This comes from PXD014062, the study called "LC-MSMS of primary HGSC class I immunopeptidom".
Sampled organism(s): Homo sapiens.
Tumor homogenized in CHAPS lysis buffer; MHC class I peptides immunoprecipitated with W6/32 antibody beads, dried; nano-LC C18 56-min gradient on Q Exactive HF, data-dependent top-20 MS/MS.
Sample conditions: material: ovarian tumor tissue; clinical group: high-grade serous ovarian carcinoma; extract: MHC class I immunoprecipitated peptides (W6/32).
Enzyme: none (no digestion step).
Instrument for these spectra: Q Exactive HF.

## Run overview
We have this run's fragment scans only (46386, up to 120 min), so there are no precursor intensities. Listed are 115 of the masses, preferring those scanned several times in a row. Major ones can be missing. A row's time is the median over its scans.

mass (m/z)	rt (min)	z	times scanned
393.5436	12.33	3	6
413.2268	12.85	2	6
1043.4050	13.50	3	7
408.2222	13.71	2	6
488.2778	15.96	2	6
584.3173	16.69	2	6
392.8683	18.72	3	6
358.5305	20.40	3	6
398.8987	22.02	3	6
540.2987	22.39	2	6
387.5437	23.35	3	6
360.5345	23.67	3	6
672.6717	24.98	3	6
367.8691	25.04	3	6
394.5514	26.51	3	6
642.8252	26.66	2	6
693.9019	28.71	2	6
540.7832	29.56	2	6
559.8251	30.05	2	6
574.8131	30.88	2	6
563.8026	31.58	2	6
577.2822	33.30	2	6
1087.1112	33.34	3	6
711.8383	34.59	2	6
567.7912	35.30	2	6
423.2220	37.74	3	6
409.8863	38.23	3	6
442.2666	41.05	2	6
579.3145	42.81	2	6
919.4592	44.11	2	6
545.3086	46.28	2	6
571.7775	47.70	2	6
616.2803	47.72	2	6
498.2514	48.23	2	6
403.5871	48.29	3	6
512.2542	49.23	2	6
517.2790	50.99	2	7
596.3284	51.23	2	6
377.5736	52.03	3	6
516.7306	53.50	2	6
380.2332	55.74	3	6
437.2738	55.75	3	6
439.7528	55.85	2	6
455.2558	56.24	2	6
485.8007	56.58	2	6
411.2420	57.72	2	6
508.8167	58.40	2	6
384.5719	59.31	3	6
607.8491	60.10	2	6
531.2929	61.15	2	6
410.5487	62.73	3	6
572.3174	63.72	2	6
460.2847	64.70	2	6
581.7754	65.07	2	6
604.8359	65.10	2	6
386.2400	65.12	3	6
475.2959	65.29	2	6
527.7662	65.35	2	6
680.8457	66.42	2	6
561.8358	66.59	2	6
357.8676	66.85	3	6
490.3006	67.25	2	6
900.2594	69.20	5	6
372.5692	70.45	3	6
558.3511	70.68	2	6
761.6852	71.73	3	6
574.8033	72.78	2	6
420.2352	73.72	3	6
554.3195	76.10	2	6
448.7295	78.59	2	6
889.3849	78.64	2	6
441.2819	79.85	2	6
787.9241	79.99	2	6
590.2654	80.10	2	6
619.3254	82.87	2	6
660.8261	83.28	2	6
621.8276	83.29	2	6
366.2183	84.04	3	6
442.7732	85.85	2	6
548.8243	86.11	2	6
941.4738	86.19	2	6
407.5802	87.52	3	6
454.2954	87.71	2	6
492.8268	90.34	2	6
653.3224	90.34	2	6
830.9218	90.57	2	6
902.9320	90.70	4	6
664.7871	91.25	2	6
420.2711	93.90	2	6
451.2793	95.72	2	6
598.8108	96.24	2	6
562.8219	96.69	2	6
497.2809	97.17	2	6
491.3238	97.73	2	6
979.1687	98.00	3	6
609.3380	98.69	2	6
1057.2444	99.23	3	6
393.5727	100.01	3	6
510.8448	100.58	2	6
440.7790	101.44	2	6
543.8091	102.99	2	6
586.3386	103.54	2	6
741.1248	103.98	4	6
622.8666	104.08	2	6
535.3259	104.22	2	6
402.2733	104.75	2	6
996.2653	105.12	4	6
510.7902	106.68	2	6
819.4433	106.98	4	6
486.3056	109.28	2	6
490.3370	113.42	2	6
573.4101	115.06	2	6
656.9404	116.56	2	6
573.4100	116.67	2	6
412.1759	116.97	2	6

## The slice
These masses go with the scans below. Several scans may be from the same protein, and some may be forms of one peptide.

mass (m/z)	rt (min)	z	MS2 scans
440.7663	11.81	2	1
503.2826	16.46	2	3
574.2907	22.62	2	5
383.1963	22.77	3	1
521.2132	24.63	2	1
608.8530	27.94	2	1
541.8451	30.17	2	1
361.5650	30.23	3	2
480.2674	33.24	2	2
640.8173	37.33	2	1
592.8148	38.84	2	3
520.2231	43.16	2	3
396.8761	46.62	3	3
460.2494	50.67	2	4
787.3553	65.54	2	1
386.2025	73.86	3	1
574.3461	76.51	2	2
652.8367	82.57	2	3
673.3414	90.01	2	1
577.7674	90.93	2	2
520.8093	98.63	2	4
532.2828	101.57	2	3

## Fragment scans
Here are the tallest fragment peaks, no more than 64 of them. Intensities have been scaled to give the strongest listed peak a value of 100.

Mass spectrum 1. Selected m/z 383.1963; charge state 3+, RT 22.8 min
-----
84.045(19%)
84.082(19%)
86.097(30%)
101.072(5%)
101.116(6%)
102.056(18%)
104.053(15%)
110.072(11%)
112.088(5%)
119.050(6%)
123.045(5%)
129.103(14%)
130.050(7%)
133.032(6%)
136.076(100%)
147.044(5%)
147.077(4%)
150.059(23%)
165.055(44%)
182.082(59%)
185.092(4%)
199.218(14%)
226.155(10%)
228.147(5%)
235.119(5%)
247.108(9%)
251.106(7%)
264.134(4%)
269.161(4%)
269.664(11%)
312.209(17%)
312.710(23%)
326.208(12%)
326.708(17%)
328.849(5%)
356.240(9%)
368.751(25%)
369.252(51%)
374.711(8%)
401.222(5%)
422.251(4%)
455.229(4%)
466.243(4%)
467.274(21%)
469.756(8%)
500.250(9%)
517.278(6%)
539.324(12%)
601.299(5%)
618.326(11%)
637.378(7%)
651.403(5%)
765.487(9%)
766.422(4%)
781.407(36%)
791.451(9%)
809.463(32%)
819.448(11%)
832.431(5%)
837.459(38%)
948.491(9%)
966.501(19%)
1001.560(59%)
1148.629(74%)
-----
Fragment ions:
| m/z | ion |
|---|---|
| 84.045 | immonium E-H2O |
| 84.082 | immonium K-NH3 |
| 102.056 | immonium E |
| 112.088 | immonium R-NH3 |
| 136.076 | immonium Y |
| 182.082 | y1 |
| 228.147 | b2 |
| 356.240 | b3 |
| 374.711 | b7-H2O^2+ |
| 637.378 | b6 |
| 766.422 | b7 |
| 809.463 | a8 |
| 819.448 | b8-H2O |
| 837.459 | b8 |
| 948.491 | b9-H2O |
| 966.501 | b9 |
Sequences that fit: {"RAKPPSEAEY": 0.99}
Protein: Epidermal growth factor receptor kinase substrate 8-like protein 1 (EPS8L1, Q8TE68)

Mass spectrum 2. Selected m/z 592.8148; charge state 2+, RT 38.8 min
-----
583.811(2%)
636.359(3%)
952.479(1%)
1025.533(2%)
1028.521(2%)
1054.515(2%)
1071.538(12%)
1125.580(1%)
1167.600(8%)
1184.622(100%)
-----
Fragment ions:
| m/z | ion |
|---|---|
| 583.811 | precursor-H2O^2+ |
| 636.359 | b5 |
| 952.479 | b8 |
| 1028.521 | y9 |
| 1184.622 | precursor |
Sequences that fit: {"RPRPEGMQTL": 0.90}
Protein: DNA polymerase eta (POLH, Q9Y253)

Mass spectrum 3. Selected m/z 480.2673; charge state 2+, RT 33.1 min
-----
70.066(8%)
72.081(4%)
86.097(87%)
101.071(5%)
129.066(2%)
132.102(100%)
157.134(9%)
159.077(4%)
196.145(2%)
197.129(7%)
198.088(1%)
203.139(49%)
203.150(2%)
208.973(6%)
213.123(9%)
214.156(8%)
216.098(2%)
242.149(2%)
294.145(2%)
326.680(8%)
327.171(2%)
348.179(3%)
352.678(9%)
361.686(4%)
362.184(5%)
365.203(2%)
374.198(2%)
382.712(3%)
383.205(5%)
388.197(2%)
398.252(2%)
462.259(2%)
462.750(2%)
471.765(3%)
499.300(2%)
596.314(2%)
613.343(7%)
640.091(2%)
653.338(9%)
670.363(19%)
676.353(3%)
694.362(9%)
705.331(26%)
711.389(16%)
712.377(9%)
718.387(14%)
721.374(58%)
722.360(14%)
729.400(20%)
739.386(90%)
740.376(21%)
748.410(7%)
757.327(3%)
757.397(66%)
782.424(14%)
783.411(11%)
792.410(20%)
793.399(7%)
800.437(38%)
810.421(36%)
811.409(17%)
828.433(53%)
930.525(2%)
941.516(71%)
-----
Fragment ions:
| m/z | ion |
|---|---|
| 86.097 | immonium L/I |
| 101.071 | a1 |
| 132.102 | y1 |
| 159.077 | int SA |
| 198.088 | int TN-H2O |
| 203.139 | y2 |
| 214.156 | a2 |
| 216.098 | int TN |
| 242.149 | b2 |
| 326.680 | b6-H2O^2+ |
| 327.171 | b6-NH3^2+ |
| 398.252 | b3 |
| 499.300 | b4 |
| 596.314 | b5-NH3 |
| 613.343 | b5 |
| 653.338 | b6-NH3 |
| 670.363 | b6 |
| 718.387 | y7 |
| 729.400 | a7 |
| 739.386 | b7-H2O |
| 740.376 | b7-NH3 |
| 757.397 | b7 |
| 800.437 | a8 |
| 810.421 | b8-H2O |
| 811.409 | b8-NH3 |
| 828.433 | b8 |
Sequences that fit: {"QIRTNGSAL": 0.99}
Protein: Protein flightless-1 homolog (FLII, Q13045)

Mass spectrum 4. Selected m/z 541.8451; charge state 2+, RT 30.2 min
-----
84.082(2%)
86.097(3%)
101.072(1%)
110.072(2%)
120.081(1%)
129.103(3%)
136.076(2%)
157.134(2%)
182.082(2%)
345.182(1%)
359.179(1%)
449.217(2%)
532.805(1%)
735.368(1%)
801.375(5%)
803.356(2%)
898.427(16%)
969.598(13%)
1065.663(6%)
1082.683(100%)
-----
Fragment ions:
| m/z | ion |
|---|---|
| 84.082 | immonium K-NH3 |
| 86.097 | immonium L/I |
| 101.072 | immonium Q |
| 1082.683 | precursor |
Sequences that fit: {"KVRVPRQSL": 0.60}
Protein: Peroxisomal acyl-coenzyme A oxidase 3 (ACOX3, O15254), if the peptide is right

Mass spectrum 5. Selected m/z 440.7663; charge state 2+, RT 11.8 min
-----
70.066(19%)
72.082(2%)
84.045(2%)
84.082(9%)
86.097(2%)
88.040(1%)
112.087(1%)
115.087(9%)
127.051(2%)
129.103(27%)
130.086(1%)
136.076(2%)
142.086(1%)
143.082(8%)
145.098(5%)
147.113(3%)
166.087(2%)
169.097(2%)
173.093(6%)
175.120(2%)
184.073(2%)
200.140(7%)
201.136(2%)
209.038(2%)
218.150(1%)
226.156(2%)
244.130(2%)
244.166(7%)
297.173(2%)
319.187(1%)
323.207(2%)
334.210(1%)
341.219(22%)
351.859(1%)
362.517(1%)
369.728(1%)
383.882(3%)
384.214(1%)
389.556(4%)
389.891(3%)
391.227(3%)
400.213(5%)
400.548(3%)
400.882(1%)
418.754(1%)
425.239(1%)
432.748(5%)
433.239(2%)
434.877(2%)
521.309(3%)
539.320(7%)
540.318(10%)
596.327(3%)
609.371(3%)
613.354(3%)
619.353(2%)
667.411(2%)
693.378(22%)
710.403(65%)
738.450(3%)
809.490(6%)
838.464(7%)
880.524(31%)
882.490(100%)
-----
Fragment ions:
| m/z | ion |
|---|---|
| 70.066 | immonium P |
| 84.082 | immonium K-NH3 |
| 115.087 | a2 |
| 129.103 | y1-H2O |
| 130.086 | y1-NH3 |
| 143.082 | b2 |
| 147.113 | y1 |
| 226.156 | y2-H2O |
| 244.166 | y2 |
| 319.187 | b7^2+ |
| 323.207 | y3-H2O |
| 334.210 | y6^2+ |
| 341.219 | y3 |
| 369.728 | y7^2+ |
| 425.239 | y4-NH3 |
| 521.309 | y5-H2O |
| 539.320 | y5 |
| 540.318 | b6 |
| 619.353 | b7-H2O |
| 667.411 | y6 |
| 738.450 | y7 |
| 809.490 | y8 |
| 880.524 | precursor |
Sequences that fit: {"AAAKPTPPK": 0.99}
Protein: Protein SON (SON, P18583)

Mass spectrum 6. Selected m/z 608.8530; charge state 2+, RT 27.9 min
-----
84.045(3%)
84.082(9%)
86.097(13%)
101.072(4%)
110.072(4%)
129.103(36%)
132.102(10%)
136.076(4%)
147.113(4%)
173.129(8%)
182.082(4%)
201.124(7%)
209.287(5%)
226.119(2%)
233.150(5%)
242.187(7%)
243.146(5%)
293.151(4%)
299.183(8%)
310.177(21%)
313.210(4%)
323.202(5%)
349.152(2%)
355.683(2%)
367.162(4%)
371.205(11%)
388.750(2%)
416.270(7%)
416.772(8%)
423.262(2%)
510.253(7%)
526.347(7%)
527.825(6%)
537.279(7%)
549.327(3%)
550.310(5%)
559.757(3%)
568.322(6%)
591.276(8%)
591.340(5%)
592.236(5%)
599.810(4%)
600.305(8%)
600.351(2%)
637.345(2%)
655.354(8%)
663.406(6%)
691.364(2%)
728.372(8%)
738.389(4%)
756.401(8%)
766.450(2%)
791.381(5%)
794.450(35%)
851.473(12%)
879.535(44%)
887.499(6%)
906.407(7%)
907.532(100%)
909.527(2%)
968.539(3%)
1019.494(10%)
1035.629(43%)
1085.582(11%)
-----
Fragment ions:
| m/z | ion |
|---|---|
| 84.045 | immonium Q-NH3 |
| 84.082 | immonium K-NH3 |
| 86.097 | immonium L/I |
| 101.072 | immonium Q |
| 110.072 | immonium H |
| 136.076 | immonium Y |
| 182.082 | y1 |
| 242.187 | int IK |
| 293.151 | y2-NH3 |
| 310.177 | y2 |
| 323.202 | b5-H2O^2+ |
| 423.262 | y3 |
| 526.347 | b4 |
| 537.279 | y4-NH3 |
| 663.406 | b5 |
| 691.364 | y5 |
| 766.450 | a6 |
| 794.450 | b6 |
| 879.535 | a7 |
| 907.532 | b7 |
| 1035.629 | b8 |
Sequences that fit: {"RQIKHMIKY": 0.99}
Protein: Protein RER1 (RER1, O15258)

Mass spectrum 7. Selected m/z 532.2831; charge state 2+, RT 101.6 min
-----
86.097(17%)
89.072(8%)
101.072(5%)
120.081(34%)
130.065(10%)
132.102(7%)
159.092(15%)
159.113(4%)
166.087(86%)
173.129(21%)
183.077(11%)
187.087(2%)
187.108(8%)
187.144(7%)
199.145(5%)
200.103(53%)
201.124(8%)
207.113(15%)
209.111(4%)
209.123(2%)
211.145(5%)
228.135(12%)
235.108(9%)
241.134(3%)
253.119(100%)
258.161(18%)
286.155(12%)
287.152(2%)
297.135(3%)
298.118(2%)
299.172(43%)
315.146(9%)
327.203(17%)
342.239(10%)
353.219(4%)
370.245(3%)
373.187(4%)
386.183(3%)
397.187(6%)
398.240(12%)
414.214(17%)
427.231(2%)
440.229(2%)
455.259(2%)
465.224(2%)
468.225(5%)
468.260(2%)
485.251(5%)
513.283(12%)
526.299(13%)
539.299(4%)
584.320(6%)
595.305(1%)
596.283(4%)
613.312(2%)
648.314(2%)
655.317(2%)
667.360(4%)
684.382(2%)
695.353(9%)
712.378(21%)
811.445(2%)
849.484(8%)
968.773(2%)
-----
Fragment ions:
| m/z | ion |
|---|---|
| 101.072 | immonium Q |
| 120.081 | immonium F |
| 159.092 | immonium W |
| 159.113 | int VS-CO |
| 166.087 | y1 |
| 183.077 | b2-NH3 |
| 187.108 | int VS |
| 199.145 | int VV |
| 200.103 | b2 |
| 228.135 | int QV |
| 235.108 | y2-H2O |
| 253.119 | y2 |
| 258.161 | int WV-CO |
| 286.155 | int WV |
| 287.152 | int QW-CO |
| 299.172 | b3 |
| 315.146 | int QW |
| 327.203 | int QVV |
| 370.245 | a4 |
| 373.187 | int WVS |
| 398.240 | b4 |
| 414.214 | int VQW |
| 455.259 | int QVVQ |
| 513.283 | int VVQW |
| 526.299 | b5 |
| 648.314 | y5-H2O |
| 684.382 | a6 |
| 695.353 | b6-NH3 |
| 712.378 | b6 |
| 811.445 | b7 |
Sequences that fit: {"AQVVQWVSF": 0.99}
Protein: Elongation factor 1-gamma (EEF1G, P26641)

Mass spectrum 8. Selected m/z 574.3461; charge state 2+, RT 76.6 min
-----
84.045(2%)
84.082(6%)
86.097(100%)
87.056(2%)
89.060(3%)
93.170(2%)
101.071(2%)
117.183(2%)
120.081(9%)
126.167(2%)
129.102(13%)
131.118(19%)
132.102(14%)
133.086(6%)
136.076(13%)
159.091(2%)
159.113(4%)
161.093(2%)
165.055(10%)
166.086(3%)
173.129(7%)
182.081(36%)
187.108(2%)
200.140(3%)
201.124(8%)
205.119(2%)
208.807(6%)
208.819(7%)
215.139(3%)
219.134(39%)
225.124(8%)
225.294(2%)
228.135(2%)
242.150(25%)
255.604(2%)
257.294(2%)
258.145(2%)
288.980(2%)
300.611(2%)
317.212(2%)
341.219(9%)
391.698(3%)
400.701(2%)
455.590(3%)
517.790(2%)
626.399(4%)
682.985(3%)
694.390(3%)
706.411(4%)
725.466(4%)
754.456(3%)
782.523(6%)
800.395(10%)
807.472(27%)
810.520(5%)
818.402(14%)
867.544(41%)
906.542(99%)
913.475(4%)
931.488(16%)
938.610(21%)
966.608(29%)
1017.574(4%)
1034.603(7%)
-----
Fragment ions:
| m/z | ion |
|---|---|
| 84.045 | immonium Q-NH3 |
| 86.097 | immonium L/I |
| 101.071 | immonium Q |
| 136.076 | immonium Y |
| 173.129 | int SI-CO |
| 182.081 | y1 |
| 200.140 | int QV-CO |
| 201.124 | int SI |
| 225.124 | b2-NH3 |
| 228.135 | int QV |
| 242.150 | b2 |
| 258.145 | int SIG |
| 341.219 | b3 |
| 694.390 | y6 |
| 782.523 | a7 |
| 807.472 | y7 |
| 810.520 | b7 |
| 867.544 | b8 |
| 906.542 | y8 |
| 938.610 | a9 |
| 966.608 | b9 |
| 1017.574 | y9-NH3 |
| 1034.603 | y9 |
Sequences that fit: {"IQVIRSIGVY": 0.99}
Protein: Cleavage and polyadenylation specificity factor subunit 7 (CPSF7, Q8N684)

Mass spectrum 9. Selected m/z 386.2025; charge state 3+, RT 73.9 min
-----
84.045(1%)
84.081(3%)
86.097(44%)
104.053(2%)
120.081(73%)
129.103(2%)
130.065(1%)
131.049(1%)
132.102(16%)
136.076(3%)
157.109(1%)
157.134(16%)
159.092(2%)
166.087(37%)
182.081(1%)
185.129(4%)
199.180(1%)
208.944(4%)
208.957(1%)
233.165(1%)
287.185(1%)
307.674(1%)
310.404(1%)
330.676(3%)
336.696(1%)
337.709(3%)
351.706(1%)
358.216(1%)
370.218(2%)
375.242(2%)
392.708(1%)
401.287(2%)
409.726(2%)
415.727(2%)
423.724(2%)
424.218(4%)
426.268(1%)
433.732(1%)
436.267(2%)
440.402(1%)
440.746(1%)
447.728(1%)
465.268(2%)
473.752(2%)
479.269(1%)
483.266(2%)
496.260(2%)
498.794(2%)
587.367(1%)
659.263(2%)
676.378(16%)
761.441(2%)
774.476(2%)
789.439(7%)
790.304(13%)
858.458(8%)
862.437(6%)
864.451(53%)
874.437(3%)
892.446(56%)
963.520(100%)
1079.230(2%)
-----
Fragment ions:
| m/z | ion |
|---|---|
| 84.045 | immonium E-H2O |
| 86.097 | immonium L/I |
| 120.081 | immonium F |
| 166.087 | y1 |
| 287.185 | b4^2+ |
| 351.706 | b5^2+ |
| 496.260 | b8^2+ |
| 761.441 | a6 |
| 789.439 | b6 |
| 864.451 | a7 |
| 874.437 | b7-H2O |
| 892.446 | b7 |
Sequences that fit: {"RLFRESCVF": 0.99}
Protein: Carboxy-terminal domain RNA polymerase II polypeptide A small phosphatase 1 (CTDSP1, Q9GZU7) (or a close relative)

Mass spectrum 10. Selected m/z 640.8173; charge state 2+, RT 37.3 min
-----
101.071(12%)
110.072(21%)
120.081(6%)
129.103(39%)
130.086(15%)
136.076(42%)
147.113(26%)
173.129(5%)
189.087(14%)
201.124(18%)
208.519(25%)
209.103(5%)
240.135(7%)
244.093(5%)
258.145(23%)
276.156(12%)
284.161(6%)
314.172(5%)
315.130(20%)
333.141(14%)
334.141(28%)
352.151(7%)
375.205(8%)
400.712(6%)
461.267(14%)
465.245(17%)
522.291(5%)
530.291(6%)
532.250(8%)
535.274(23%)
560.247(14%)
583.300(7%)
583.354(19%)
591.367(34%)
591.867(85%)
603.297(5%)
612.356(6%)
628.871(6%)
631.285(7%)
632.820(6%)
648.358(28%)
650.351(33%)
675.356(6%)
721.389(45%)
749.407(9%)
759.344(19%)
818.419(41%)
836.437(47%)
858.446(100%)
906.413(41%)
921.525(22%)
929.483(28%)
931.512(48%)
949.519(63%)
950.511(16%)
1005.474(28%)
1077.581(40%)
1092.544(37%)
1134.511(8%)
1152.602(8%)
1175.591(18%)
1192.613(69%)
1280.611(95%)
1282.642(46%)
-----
Fragment ions:
| m/z | ion |
|---|---|
| 110.072 | immonium H |
| 120.081 | immonium F |
| 129.103 | y1-H2O |
| 130.086 | y1-NH3 |
| 136.076 | immonium Y |
| 147.113 | y1 |
| 189.087 | b2 |
| 258.145 | y2-H2O |
| 276.156 | y2 |
| 334.141 | b3-H2O |
| 352.151 | b3 |
| 375.205 | int GAFV |
| 465.245 | y9^2+ |
| 522.291 | y4 |
| 532.250 | a5 |
| 560.247 | b5 |
| 631.285 | b6 |
| 650.351 | y6 |
| 721.389 | y7 |
| 759.344 | b8 |
| 858.446 | y8 |
| 906.413 | b9 |
| 929.483 | y9 |
| 1005.474 | b10 |
| 1092.544 | y10 |
| 1134.511 | b11 |
| 1175.591 | y11-H2O |
Sequences that fit: {"STYAHAGAFVEK": 0.99}
Protein: Solute carrier family 12 member 7 (SLC12A7, Q9Y666)
Further peaks fit a co-eluting peptide: SPRGHLTSLQDA/2 at m/z 641.33, with y3 333.141, b5 535.274, b6 648.358, b7 749.407, b8 836.437, b9 949.519, b10 1077.581, b11 1192.613

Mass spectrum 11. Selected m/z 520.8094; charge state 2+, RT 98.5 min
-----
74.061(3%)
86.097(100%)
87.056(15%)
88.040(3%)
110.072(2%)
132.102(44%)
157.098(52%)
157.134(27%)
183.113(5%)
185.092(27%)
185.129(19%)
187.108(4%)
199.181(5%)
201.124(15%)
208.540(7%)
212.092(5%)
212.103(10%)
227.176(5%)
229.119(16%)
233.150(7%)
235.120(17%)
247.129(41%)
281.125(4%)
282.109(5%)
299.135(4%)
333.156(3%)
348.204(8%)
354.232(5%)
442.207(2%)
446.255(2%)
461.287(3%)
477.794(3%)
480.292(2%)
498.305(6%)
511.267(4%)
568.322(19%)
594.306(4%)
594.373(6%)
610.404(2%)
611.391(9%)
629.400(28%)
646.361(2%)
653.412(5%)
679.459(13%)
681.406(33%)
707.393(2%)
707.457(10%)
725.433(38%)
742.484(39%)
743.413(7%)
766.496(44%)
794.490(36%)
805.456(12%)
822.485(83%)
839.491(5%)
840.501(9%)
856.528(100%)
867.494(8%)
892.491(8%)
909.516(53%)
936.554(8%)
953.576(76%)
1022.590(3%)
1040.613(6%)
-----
Fragment ions:
| m/z | ion |
|---|---|
| 86.097 | immonium L/I |
| 87.056 | immonium N |
| 88.040 | immonium D |
| 132.102 | y1 |
| 157.098 | a2 |
| 185.092 | b2 |
| 199.181 | int LL-CO |
| 212.103 | int PN |
| 227.176 | int LL |
| 229.119 | y2-H2O |
| 247.129 | y2 |
| 281.125 | b3-H2O |
| 282.109 | b3-NH3 |
| 299.135 | b3 |
| 446.255 | b8-H2O^2+ |
| 498.305 | int RLLD |
| 568.322 | b5 |
| 594.373 | int PNLRL |
| 611.391 | y5-H2O |
| 629.400 | y5 |
| 653.412 | a6 |
| 681.406 | b6 |
| 707.457 | int PNLRLL |
| 742.484 | y6 |
| 766.496 | a7 |
| 794.490 | b7 |
| 856.528 | y7 |
| 892.491 | b8-NH3 |
| 909.516 | b8 |
| 936.554 | y8-NH3 |
| 953.576 | y8 |
| 1040.613 | precursor |
Sequences that fit: {"SPNLRLLDL": 0.99}
Protein: F-box/LRR-repeat protein 6 (FBXL6, Q8N531)

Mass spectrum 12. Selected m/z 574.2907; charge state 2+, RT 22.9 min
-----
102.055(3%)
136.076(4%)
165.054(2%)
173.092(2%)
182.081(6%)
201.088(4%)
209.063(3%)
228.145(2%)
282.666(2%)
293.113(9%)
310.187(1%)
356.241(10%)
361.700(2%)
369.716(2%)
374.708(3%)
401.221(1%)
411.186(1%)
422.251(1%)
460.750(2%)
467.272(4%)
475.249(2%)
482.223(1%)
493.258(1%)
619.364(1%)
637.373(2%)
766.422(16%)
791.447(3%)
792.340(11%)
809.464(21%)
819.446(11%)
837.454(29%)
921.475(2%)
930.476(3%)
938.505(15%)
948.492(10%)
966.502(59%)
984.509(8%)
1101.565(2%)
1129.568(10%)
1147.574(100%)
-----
Same neutral mass as scan 1, in a different charge state and at about the same time. Shared peaks include scan 1's b2, b3, b6, b7, b8, b9 and y1.
Fragment ions:
| m/z | ion |
|---|---|
| 102.055 | immonium E |
| 136.076 | immonium Y |
| 173.092 | int EA-CO |
| 182.081 | y1 |
| 201.088 | int EA |
| 228.145 | b2 |
| 293.113 | y2-H2O |
| 310.187 | b6-H2O^2+ |
| 356.241 | b3 |
| 374.708 | b7-H2O^2+ |
| 411.186 | int PPSE |
| 482.223 | int PPSEA |
| 619.364 | b6-H2O |
| 637.373 | b6 |
| 766.422 | b7 |
| 792.340 | y7 |
| 809.464 | a8 |
| 819.446 | b8-H2O |
| 837.454 | b8 |
| 938.505 | a9 |
| 948.492 | b9-H2O |
| 966.502 | b9 |
| 1147.574 | precursor |
Sequences that fit: {"RAKPPSEAEY": 0.99}
Protein: Epidermal growth factor receptor kinase substrate 8-like protein 1 (EPS8L1, Q8TE68)

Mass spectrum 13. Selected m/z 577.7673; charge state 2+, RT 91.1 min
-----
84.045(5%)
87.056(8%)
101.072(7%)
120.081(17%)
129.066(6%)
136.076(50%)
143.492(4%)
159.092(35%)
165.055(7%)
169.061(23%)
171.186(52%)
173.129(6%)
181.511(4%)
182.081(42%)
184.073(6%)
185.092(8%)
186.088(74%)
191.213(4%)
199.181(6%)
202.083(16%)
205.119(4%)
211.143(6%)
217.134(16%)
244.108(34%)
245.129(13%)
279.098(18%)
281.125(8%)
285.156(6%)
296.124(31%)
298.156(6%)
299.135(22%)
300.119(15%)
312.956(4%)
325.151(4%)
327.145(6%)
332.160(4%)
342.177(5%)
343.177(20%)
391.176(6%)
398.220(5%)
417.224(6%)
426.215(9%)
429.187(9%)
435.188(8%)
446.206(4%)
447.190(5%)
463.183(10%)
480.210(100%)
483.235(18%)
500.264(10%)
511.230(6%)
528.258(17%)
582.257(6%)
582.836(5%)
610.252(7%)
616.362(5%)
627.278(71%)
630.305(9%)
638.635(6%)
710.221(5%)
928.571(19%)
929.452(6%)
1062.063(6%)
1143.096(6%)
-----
Fragment ions:
| m/z | ion |
|---|---|
| 84.045 | immonium Q-NH3 |
| 87.056 | immonium N |
| 101.072 | immonium Q |
| 120.081 | immonium F |
| 136.076 | immonium Y |
| 159.092 | immonium W |
| 169.061 | b2-NH3 |
| 182.081 | y1 |
| 184.073 | int SN-H2O |
| 185.092 | int PS |
| 186.088 | b2 |
| 202.083 | int SN |
| 217.134 | int FP-CO |
| 244.108 | int GW |
| 245.129 | int FP |
| 279.098 | y2-NH3 |
| 281.125 | int PSN-H2O |
| 285.156 | b3 |
| 296.124 | y2 |
| 299.135 | int PSN |
| 325.151 | b4-NH3 |
| 332.160 | int FPS |
| 342.177 | b4 |
| 343.177 | int VGW |
| 391.176 | int GWF |
| 446.206 | int FPSN |
| 463.183 | y4-NH3 |
| 480.210 | y4 |
| 500.264 | a5 |
| 511.230 | b5-NH3 |
| 528.258 | b5 |
| 610.252 | y5-NH3 |
| 627.278 | y5 |
Sequences that fit: {"GQVGWFPSNY": 0.99}
Protein: SH2/SH3 adapter protein NCK1 (NCK1, P16333)

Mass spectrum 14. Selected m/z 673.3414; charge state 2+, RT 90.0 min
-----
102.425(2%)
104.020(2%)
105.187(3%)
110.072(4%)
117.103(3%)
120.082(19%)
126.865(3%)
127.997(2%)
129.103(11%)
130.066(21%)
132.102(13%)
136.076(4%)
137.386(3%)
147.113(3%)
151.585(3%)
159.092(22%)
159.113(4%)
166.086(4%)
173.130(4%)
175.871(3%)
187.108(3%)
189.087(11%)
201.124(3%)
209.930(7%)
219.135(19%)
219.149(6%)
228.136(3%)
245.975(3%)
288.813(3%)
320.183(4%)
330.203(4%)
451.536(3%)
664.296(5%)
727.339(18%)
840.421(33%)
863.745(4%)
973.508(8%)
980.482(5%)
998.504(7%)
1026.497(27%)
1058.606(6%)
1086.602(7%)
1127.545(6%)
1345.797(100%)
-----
Fragment ions:
| m/z | ion |
|---|---|
| 132.102 | y1 |
| 159.092 | immonium W |
| 201.124 | y2-H2O |
| 219.135 | y2 |
| 320.183 | y3 |
| 727.339 | b6 |
| 840.421 | b7 |
| 998.504 | a8 |
| 1026.497 | b8 |
| 1127.545 | b9 |
Sequences that fit: {"TPRENELWTSL": 0.95}
Protein: Epidermal growth factor receptor kinase substrate 8-like protein 1 (EPS8L1, Q8TE68)

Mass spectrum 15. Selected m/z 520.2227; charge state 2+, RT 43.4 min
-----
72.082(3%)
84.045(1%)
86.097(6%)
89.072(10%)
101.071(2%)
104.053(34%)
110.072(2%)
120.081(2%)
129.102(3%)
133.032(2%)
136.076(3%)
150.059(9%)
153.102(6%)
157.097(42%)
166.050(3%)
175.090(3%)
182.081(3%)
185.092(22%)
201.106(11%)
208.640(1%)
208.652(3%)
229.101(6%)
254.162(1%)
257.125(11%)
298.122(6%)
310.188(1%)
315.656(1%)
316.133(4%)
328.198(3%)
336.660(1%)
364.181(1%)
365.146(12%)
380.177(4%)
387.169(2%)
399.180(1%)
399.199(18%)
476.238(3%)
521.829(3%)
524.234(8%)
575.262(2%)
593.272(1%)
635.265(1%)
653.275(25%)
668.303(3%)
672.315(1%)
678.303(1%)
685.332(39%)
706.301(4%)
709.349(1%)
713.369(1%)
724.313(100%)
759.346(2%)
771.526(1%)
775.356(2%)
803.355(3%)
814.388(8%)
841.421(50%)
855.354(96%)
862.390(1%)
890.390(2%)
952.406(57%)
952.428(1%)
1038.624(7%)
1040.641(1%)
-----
Fragment ions:
| m/z | ion |
|---|---|
| 84.045 | immonium E-H2O |
| 104.053 | immonium M |
| 150.059 | y1 |
| 157.097 | a2 |
| 185.092 | b2 |
| 201.106 | int PM-CO |
| 229.101 | int PM |
| 298.122 | b3-H2O |
| 316.133 | b3 |
| 336.660 | b6^2+ |
| 380.177 | b7^2+ |
| 387.169 | b4 |
| 524.234 | y4 |
| 635.265 | y5-H2O |
| 653.275 | y5 |
| 672.315 | b6 |
| 706.301 | y6-H2O |
| 724.313 | y6 |
| 759.346 | b7 |
| 855.354 | y7 |
| 862.390 | a8 |
| 890.390 | b8 |
| 952.406 | y8 |
Sequences that fit: {"SPMAERSMM": 0.99}
Protein: Protein SON (SON, P18583)

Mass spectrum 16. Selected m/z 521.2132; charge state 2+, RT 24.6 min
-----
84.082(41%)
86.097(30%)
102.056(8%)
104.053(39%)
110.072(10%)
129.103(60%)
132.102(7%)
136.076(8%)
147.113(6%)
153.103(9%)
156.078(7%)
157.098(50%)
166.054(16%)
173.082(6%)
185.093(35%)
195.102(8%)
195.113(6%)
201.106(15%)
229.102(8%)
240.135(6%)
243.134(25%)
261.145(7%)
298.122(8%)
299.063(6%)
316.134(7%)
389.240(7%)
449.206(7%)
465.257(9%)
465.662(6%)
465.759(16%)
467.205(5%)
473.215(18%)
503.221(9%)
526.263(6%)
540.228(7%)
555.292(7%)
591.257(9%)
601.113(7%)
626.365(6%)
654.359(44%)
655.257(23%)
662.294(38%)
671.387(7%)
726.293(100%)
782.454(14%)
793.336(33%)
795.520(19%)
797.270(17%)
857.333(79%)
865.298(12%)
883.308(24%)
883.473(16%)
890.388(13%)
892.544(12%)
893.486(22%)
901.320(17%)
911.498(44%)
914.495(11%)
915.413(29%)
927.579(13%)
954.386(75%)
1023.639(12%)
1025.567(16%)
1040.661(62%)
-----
Fragment ions:
| m/z | ion |
|---|---|
| 102.056 | y1-CH4SO |
| 104.053 | immonium M |
| 157.098 | a2 |
| 166.054 | y1 |
| 185.093 | b2 |
| 298.122 | b3-H2O |
| 316.134 | b3 |
| 540.228 | y4 |
| 591.257 | y5-CH4SO |
| 655.257 | y5 |
| 662.294 | y6-CH4SO |
| 726.293 | y6 |
| 793.336 | y7-CH4SO |
| 857.333 | y7 |
| 890.388 | y8-CH4SO |
| 954.386 | y8 |
Sequences that fit: {"SPMADRSMM[Oxidation]": 0.90, "SPMADRSM[Oxidation]M": 0.10}
The peaks do not settle the modification site.
Protein: Protein SON (SON, P18583)

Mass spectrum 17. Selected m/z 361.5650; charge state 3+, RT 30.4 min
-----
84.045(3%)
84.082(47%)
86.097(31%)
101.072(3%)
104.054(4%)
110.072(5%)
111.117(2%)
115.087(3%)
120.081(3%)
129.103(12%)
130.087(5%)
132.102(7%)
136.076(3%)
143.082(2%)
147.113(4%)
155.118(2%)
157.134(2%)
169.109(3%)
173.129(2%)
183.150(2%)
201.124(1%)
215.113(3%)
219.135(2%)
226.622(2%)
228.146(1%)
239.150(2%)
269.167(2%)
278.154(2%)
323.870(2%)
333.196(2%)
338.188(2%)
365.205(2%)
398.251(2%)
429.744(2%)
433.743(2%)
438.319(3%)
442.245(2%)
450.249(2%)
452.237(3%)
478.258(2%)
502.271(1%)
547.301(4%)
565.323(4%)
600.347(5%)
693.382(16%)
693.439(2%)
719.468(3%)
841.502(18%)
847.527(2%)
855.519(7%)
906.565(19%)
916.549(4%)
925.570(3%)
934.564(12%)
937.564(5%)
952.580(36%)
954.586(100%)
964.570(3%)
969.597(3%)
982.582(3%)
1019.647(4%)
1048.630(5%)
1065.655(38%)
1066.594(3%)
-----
Fragment ions:
| m/z | ion |
|---|---|
| 84.045 | immonium Q-NH3 |
| 84.082 | immonium K-NH3 |
| 86.097 | immonium L/I |
| 101.072 | immonium Q |
| 132.102 | y1 |
| 201.124 | y2-H2O |
| 219.135 | y2 |
| 600.347 | y5 |
| 719.468 | b6-NH3 |
| 847.527 | b7-NH3 |
| 855.519 | y7 |
| 934.564 | b8-NH3 |
| 937.564 | y8-NH3 |
| 954.586 | y8 |
Sequences that fit: {"KVRVPRQSL": 0.99}
Protein: Peroxisomal acyl-coenzyme A oxidase 3 (ACOX3, O15254)

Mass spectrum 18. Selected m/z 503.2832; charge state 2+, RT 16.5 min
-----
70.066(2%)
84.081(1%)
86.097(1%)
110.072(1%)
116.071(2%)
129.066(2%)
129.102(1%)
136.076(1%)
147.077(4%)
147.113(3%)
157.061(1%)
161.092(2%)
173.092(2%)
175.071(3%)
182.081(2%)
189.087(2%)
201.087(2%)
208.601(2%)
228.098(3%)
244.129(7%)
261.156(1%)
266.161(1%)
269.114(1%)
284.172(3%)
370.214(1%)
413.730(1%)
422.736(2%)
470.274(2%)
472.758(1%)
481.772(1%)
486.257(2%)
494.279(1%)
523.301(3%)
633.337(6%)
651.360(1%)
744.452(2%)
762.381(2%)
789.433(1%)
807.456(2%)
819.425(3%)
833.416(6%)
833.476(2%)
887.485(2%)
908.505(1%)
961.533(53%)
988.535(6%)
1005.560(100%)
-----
Fragment ions:
| m/z | ion |
|---|---|
| 70.066 | immonium P |
| 116.071 | y1 |
| 173.092 | y2 |
| 494.279 | precursor-H2O^2+ |
| 523.301 | y5 |
| 651.360 | y6 |
| 807.456 | y7 |
| 833.476 | b7 |
| 887.485 | y8-NH3 |
| 1005.560 | precursor |
Sequences that fit: {"TPRQPPRGP": 0.90}
Protein: F-box/LRR-repeat protein 6 (FBXL6, Q8N531)
Further peaks fit a co-eluting peptide: SSAEYSVHK/2 at m/z 504.25, with y1 147.113, b2 175.071, y2 284.172, y4 470.274, y5 633.337, y6 762.381, y7 833.416

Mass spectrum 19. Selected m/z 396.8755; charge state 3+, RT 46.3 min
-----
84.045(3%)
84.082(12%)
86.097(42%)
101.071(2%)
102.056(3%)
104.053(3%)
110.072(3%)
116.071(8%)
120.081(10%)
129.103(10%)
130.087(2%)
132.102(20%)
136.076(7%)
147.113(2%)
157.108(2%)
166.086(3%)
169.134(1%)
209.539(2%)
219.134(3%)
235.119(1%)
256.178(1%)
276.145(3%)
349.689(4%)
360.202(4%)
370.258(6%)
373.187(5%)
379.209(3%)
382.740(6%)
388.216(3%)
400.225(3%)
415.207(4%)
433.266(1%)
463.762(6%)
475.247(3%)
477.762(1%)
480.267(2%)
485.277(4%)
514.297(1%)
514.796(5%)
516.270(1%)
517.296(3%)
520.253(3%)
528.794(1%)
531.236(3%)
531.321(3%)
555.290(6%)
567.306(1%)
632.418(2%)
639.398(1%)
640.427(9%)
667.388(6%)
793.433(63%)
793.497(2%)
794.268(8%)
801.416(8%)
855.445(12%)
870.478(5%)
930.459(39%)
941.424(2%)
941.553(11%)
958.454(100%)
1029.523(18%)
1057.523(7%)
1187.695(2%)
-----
Fragment ions:
| m/z | ion |
|---|---|
| 84.045 | immonium E-H2O |
| 86.097 | immonium L/I |
| 101.071 | immonium Q |
| 102.056 | immonium E |
| 104.053 | immonium M |
| 132.102 | y1 |
| 349.689 | b5^2+ |
| 415.207 | b6^2+ |
| 930.459 | a7 |
| 941.424 | b7-NH3 |
| 958.454 | b7 |
| 1029.523 | a8 |
| 1057.523 | b8 |
Sequences that fit: {"RQREQMEVL": 0.90}
Protein: Protein FAM50B (FAM50B, Q9Y247)

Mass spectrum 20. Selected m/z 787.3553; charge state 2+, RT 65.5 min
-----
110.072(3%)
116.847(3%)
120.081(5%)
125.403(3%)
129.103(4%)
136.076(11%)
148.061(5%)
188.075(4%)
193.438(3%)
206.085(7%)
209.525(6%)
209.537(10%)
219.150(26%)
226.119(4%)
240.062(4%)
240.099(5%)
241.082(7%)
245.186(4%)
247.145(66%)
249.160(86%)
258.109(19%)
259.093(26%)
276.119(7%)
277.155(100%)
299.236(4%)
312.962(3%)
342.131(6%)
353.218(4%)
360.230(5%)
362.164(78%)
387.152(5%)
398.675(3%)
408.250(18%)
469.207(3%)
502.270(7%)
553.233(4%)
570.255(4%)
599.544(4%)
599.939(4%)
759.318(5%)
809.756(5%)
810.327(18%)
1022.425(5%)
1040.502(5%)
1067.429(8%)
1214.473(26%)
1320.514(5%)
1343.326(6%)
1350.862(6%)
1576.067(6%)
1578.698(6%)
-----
Fragment ions:
| m/z | ion |
|---|---|
| 120.081 | immonium F |
| 148.061 | y1 |
| 219.150 | a2 |
| 247.145 | b2 |
| 258.109 | y2-H2O |
| 259.093 | y2-NH3 |
| 276.119 | y2 |
| 342.131 | int PDE |
| 360.230 | b3 |
| 387.152 | y3-H2O |
| 759.318 | y6 |
| 1040.502 | b10 |
| 1214.473 | y11 |
Sequences that fit: {"FVIPDEGGPQEEQE": 0.90}
Protein: Microtubule-associated protein RP/EB family member 1 (MAPRE1, Q15691)

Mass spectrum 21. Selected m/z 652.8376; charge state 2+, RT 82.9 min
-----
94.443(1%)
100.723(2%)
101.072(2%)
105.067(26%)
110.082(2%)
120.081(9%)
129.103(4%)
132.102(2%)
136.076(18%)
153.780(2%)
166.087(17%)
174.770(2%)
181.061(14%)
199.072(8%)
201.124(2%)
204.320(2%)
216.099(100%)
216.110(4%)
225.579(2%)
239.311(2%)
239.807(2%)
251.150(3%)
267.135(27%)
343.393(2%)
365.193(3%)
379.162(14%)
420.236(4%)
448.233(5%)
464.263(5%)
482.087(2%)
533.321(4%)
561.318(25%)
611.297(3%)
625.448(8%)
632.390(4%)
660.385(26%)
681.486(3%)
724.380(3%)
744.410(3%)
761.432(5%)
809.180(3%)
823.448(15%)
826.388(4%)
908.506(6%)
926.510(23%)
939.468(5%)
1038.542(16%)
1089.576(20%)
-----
Fragment ions:
| m/z | ion |
|---|---|
| 101.072 | immonium Q |
| 120.081 | immonium F |
| 136.076 | immonium Y |
| 166.087 | y1 |
| 199.072 | b2-NH3 |
| 201.124 | int VT |
| 216.099 | b2 |
| 251.150 | int HL |
| 267.135 | y2 |
| 365.193 | int NHL |
| 379.162 | b3 |
| 448.233 | int PVNH |
| 464.263 | int VNHL |
| 561.318 | int PVNHL |
| 660.385 | int PVNHLV |
| 826.388 | b7 |
| 908.506 | y8-H2O |
| 926.510 | y8 |
| 939.468 | b8 |
| 1038.542 | b9 |
| 1089.576 | y9 |
Sequences that fit: {"SQYPVNHLVTF": 0.99}
Protein: Epidermal growth factor receptor kinase substrate 8-like protein 1 (EPS8L1, Q8TE68)

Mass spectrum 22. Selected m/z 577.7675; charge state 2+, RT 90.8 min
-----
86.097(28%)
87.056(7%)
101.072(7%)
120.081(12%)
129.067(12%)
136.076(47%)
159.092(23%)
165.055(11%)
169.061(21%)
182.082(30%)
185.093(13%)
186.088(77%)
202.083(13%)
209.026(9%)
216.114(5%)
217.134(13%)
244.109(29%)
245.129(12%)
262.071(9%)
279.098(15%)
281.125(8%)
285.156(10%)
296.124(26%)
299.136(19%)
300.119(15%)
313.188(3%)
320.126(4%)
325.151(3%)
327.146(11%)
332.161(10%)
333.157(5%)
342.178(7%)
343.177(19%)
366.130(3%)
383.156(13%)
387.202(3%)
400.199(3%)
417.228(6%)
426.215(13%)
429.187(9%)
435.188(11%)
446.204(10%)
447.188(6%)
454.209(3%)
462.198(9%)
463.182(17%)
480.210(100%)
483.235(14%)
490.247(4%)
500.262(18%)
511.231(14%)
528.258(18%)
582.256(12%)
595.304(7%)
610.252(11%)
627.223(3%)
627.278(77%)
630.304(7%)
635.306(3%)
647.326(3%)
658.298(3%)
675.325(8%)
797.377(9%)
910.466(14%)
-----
The same precursor as scan 13 and at about the same time. The peaks in common include that scan's b2, b3, b4, b5, y1, y2, y4 and y5.
Fragment ions:
| m/z | ion |
|---|---|
| 87.056 | immonium N |
| 101.072 | immonium Q |
| 120.081 | immonium F |
| 136.076 | immonium Y |
| 159.092 | immonium W |
| 169.061 | b2-NH3 |
| 182.082 | y1 |
| 185.093 | int PS |
| 186.088 | b2 |
| 202.083 | int SN |
| 216.114 | int GW-CO |
| 217.134 | int FP-CO |
| 244.109 | int GW |
| 245.129 | int FP |
| 279.098 | y2-NH3 |
| 281.125 | int PSN-H2O |
| 285.156 | b3 |
| 296.124 | y2 |
| 299.136 | int PSN |
| 325.151 | b4-NH3 |
| 332.161 | int FPS |
| 342.178 | b4 |
| 343.177 | int VGW |
| 366.130 | y3-NH3 |
| 383.156 | y3 |
| 446.204 | int FPSN |
| 462.198 | y4-H2O |
| 463.182 | y4-NH3 |
| 480.210 | y4 |
| 490.247 | int VGWF |
| 500.262 | a5 |
| 511.231 | b5-NH3 |
| 528.258 | b5 |
| 610.252 | y5-NH3 |
| 627.278 | y5 |
| 658.298 | b6-NH3 |
| 675.325 | b6 |
Sequences that fit: {"GQVGWFPSNY": 0.99}
Protein: SH2/SH3 adapter protein NCK1 (NCK1, P16333)

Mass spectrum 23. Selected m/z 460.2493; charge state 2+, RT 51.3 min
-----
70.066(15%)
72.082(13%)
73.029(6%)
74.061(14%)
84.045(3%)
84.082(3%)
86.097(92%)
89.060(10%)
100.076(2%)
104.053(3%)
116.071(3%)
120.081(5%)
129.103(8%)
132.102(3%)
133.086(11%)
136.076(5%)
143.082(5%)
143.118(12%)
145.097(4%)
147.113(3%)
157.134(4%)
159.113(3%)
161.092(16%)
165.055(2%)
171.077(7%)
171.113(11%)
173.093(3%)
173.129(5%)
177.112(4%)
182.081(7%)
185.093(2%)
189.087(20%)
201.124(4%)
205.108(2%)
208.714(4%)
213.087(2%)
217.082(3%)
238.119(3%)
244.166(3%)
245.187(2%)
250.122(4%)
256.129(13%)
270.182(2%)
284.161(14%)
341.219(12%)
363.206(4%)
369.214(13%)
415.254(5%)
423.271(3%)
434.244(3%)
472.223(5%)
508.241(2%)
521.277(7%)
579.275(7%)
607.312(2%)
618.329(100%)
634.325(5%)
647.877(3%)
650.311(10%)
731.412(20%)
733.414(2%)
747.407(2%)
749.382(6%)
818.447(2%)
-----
Fragment ions:
| m/z | ion |
|---|---|
| 70.066 | immonium P |
| 74.061 | a1 |
| 84.082 | immonium K-NH3 |
| 86.097 | immonium L/I |
| 129.103 | y1-H2O |
| 147.113 | y1 |
| 161.092 | a2 |
| 171.077 | b2-H2O |
| 173.129 | int SL-CO |
| 185.093 | int PS |
| 189.087 | b2 |
| 201.124 | int SL |
| 238.119 | int PSA-H2O |
| 250.122 | y2 |
| 256.129 | int PSA |
| 284.161 | b3-H2O |
| 363.206 | y3 |
| 369.214 | int LPSA |
| 434.244 | y4 |
| 472.223 | int PSAIC |
| 521.277 | y5 |
| 618.329 | y6 |
| 731.412 | y7 |
| 818.447 | y8 |
Sequences that fit: {"TSLPSAICK": 0.99}
Protein: Protein flightless-1 homolog (FLII, Q13045)

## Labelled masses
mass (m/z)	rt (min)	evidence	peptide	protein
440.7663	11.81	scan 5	AAAKPTPPK	SON
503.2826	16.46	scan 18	TPRQPPRGP	FBXL6
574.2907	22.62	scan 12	RAKPPSEAEY	EPS8L1
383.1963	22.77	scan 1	RAKPPSEAEY	EPS8L1
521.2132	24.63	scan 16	SPMADRSMM[Oxidation] (site uncertain)	SON
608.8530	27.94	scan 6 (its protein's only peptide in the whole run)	RQIKHMIKY	RER1 (rests on one peptide)
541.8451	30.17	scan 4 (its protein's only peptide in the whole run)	KVRVPRQSL (uncertain)	ACOX3, if the peptide is right (rests on one peptide)
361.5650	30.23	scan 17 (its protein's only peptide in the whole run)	KVRVPRQSL	ACOX3 (rests on one peptide)
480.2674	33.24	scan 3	QIRTNGSAL	FLII
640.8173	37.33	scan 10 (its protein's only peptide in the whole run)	STYAHAGAFVEK	SLC12A7 (rests on one peptide)
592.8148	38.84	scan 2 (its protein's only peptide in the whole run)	RPRPEGMQTL	POLH (rests on one peptide)
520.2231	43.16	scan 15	SPMAERSMM	SON
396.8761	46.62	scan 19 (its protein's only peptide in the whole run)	RQREQMEVL	FAM50B (rests on one peptide)
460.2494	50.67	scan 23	TSLPSAICK	FLII
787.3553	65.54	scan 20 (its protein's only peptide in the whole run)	FVIPDEGGPQEEQE	MAPRE1 (rests on one peptide)
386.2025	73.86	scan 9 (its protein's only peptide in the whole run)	RLFRESCVF	CTDSP1 (or a close relative) (rests on one peptide)
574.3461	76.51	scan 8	IQVIRSIGVY	CPSF7
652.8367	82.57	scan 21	SQYPVNHLVTF	EPS8L1
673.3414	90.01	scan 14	TPRENELWTSL	EPS8L1
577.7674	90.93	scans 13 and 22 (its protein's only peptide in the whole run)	GQVGWFPSNY	NCK1 (rests on one peptide)
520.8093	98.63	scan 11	SPNLRLLDL	FBXL6
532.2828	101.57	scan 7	AQVVQWVSF	EEF1G

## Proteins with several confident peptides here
- Scans 1, 12, 14 and 21: 3 peptides of Epidermal growth factor receptor kinase substrate 8-like protein 1 (EPS8L1, Q8TE68). These scans cover residues 34-44, 307-316 and 387-397 of its 723 residues.
- Scans 3 and 23: 2 peptides of Protein flightless-1 homolog (FLII, Q13045). These scans cover residues 282-290 and 1058-1066 of its 1269 residues.
- Scans 5, 15 and 16: 3 peptides of Protein SON (SON, P18583). These scans cover residues 1026-1034, 1076-1084 and 2158-2166 of its 2426 residues.
- Scans 11 and 18: 2 peptides of F-box/LRR-repeat protein 6 (FBXL6, Q8N531). These scans cover residues 67-75 and 383-391 of its 539 residues.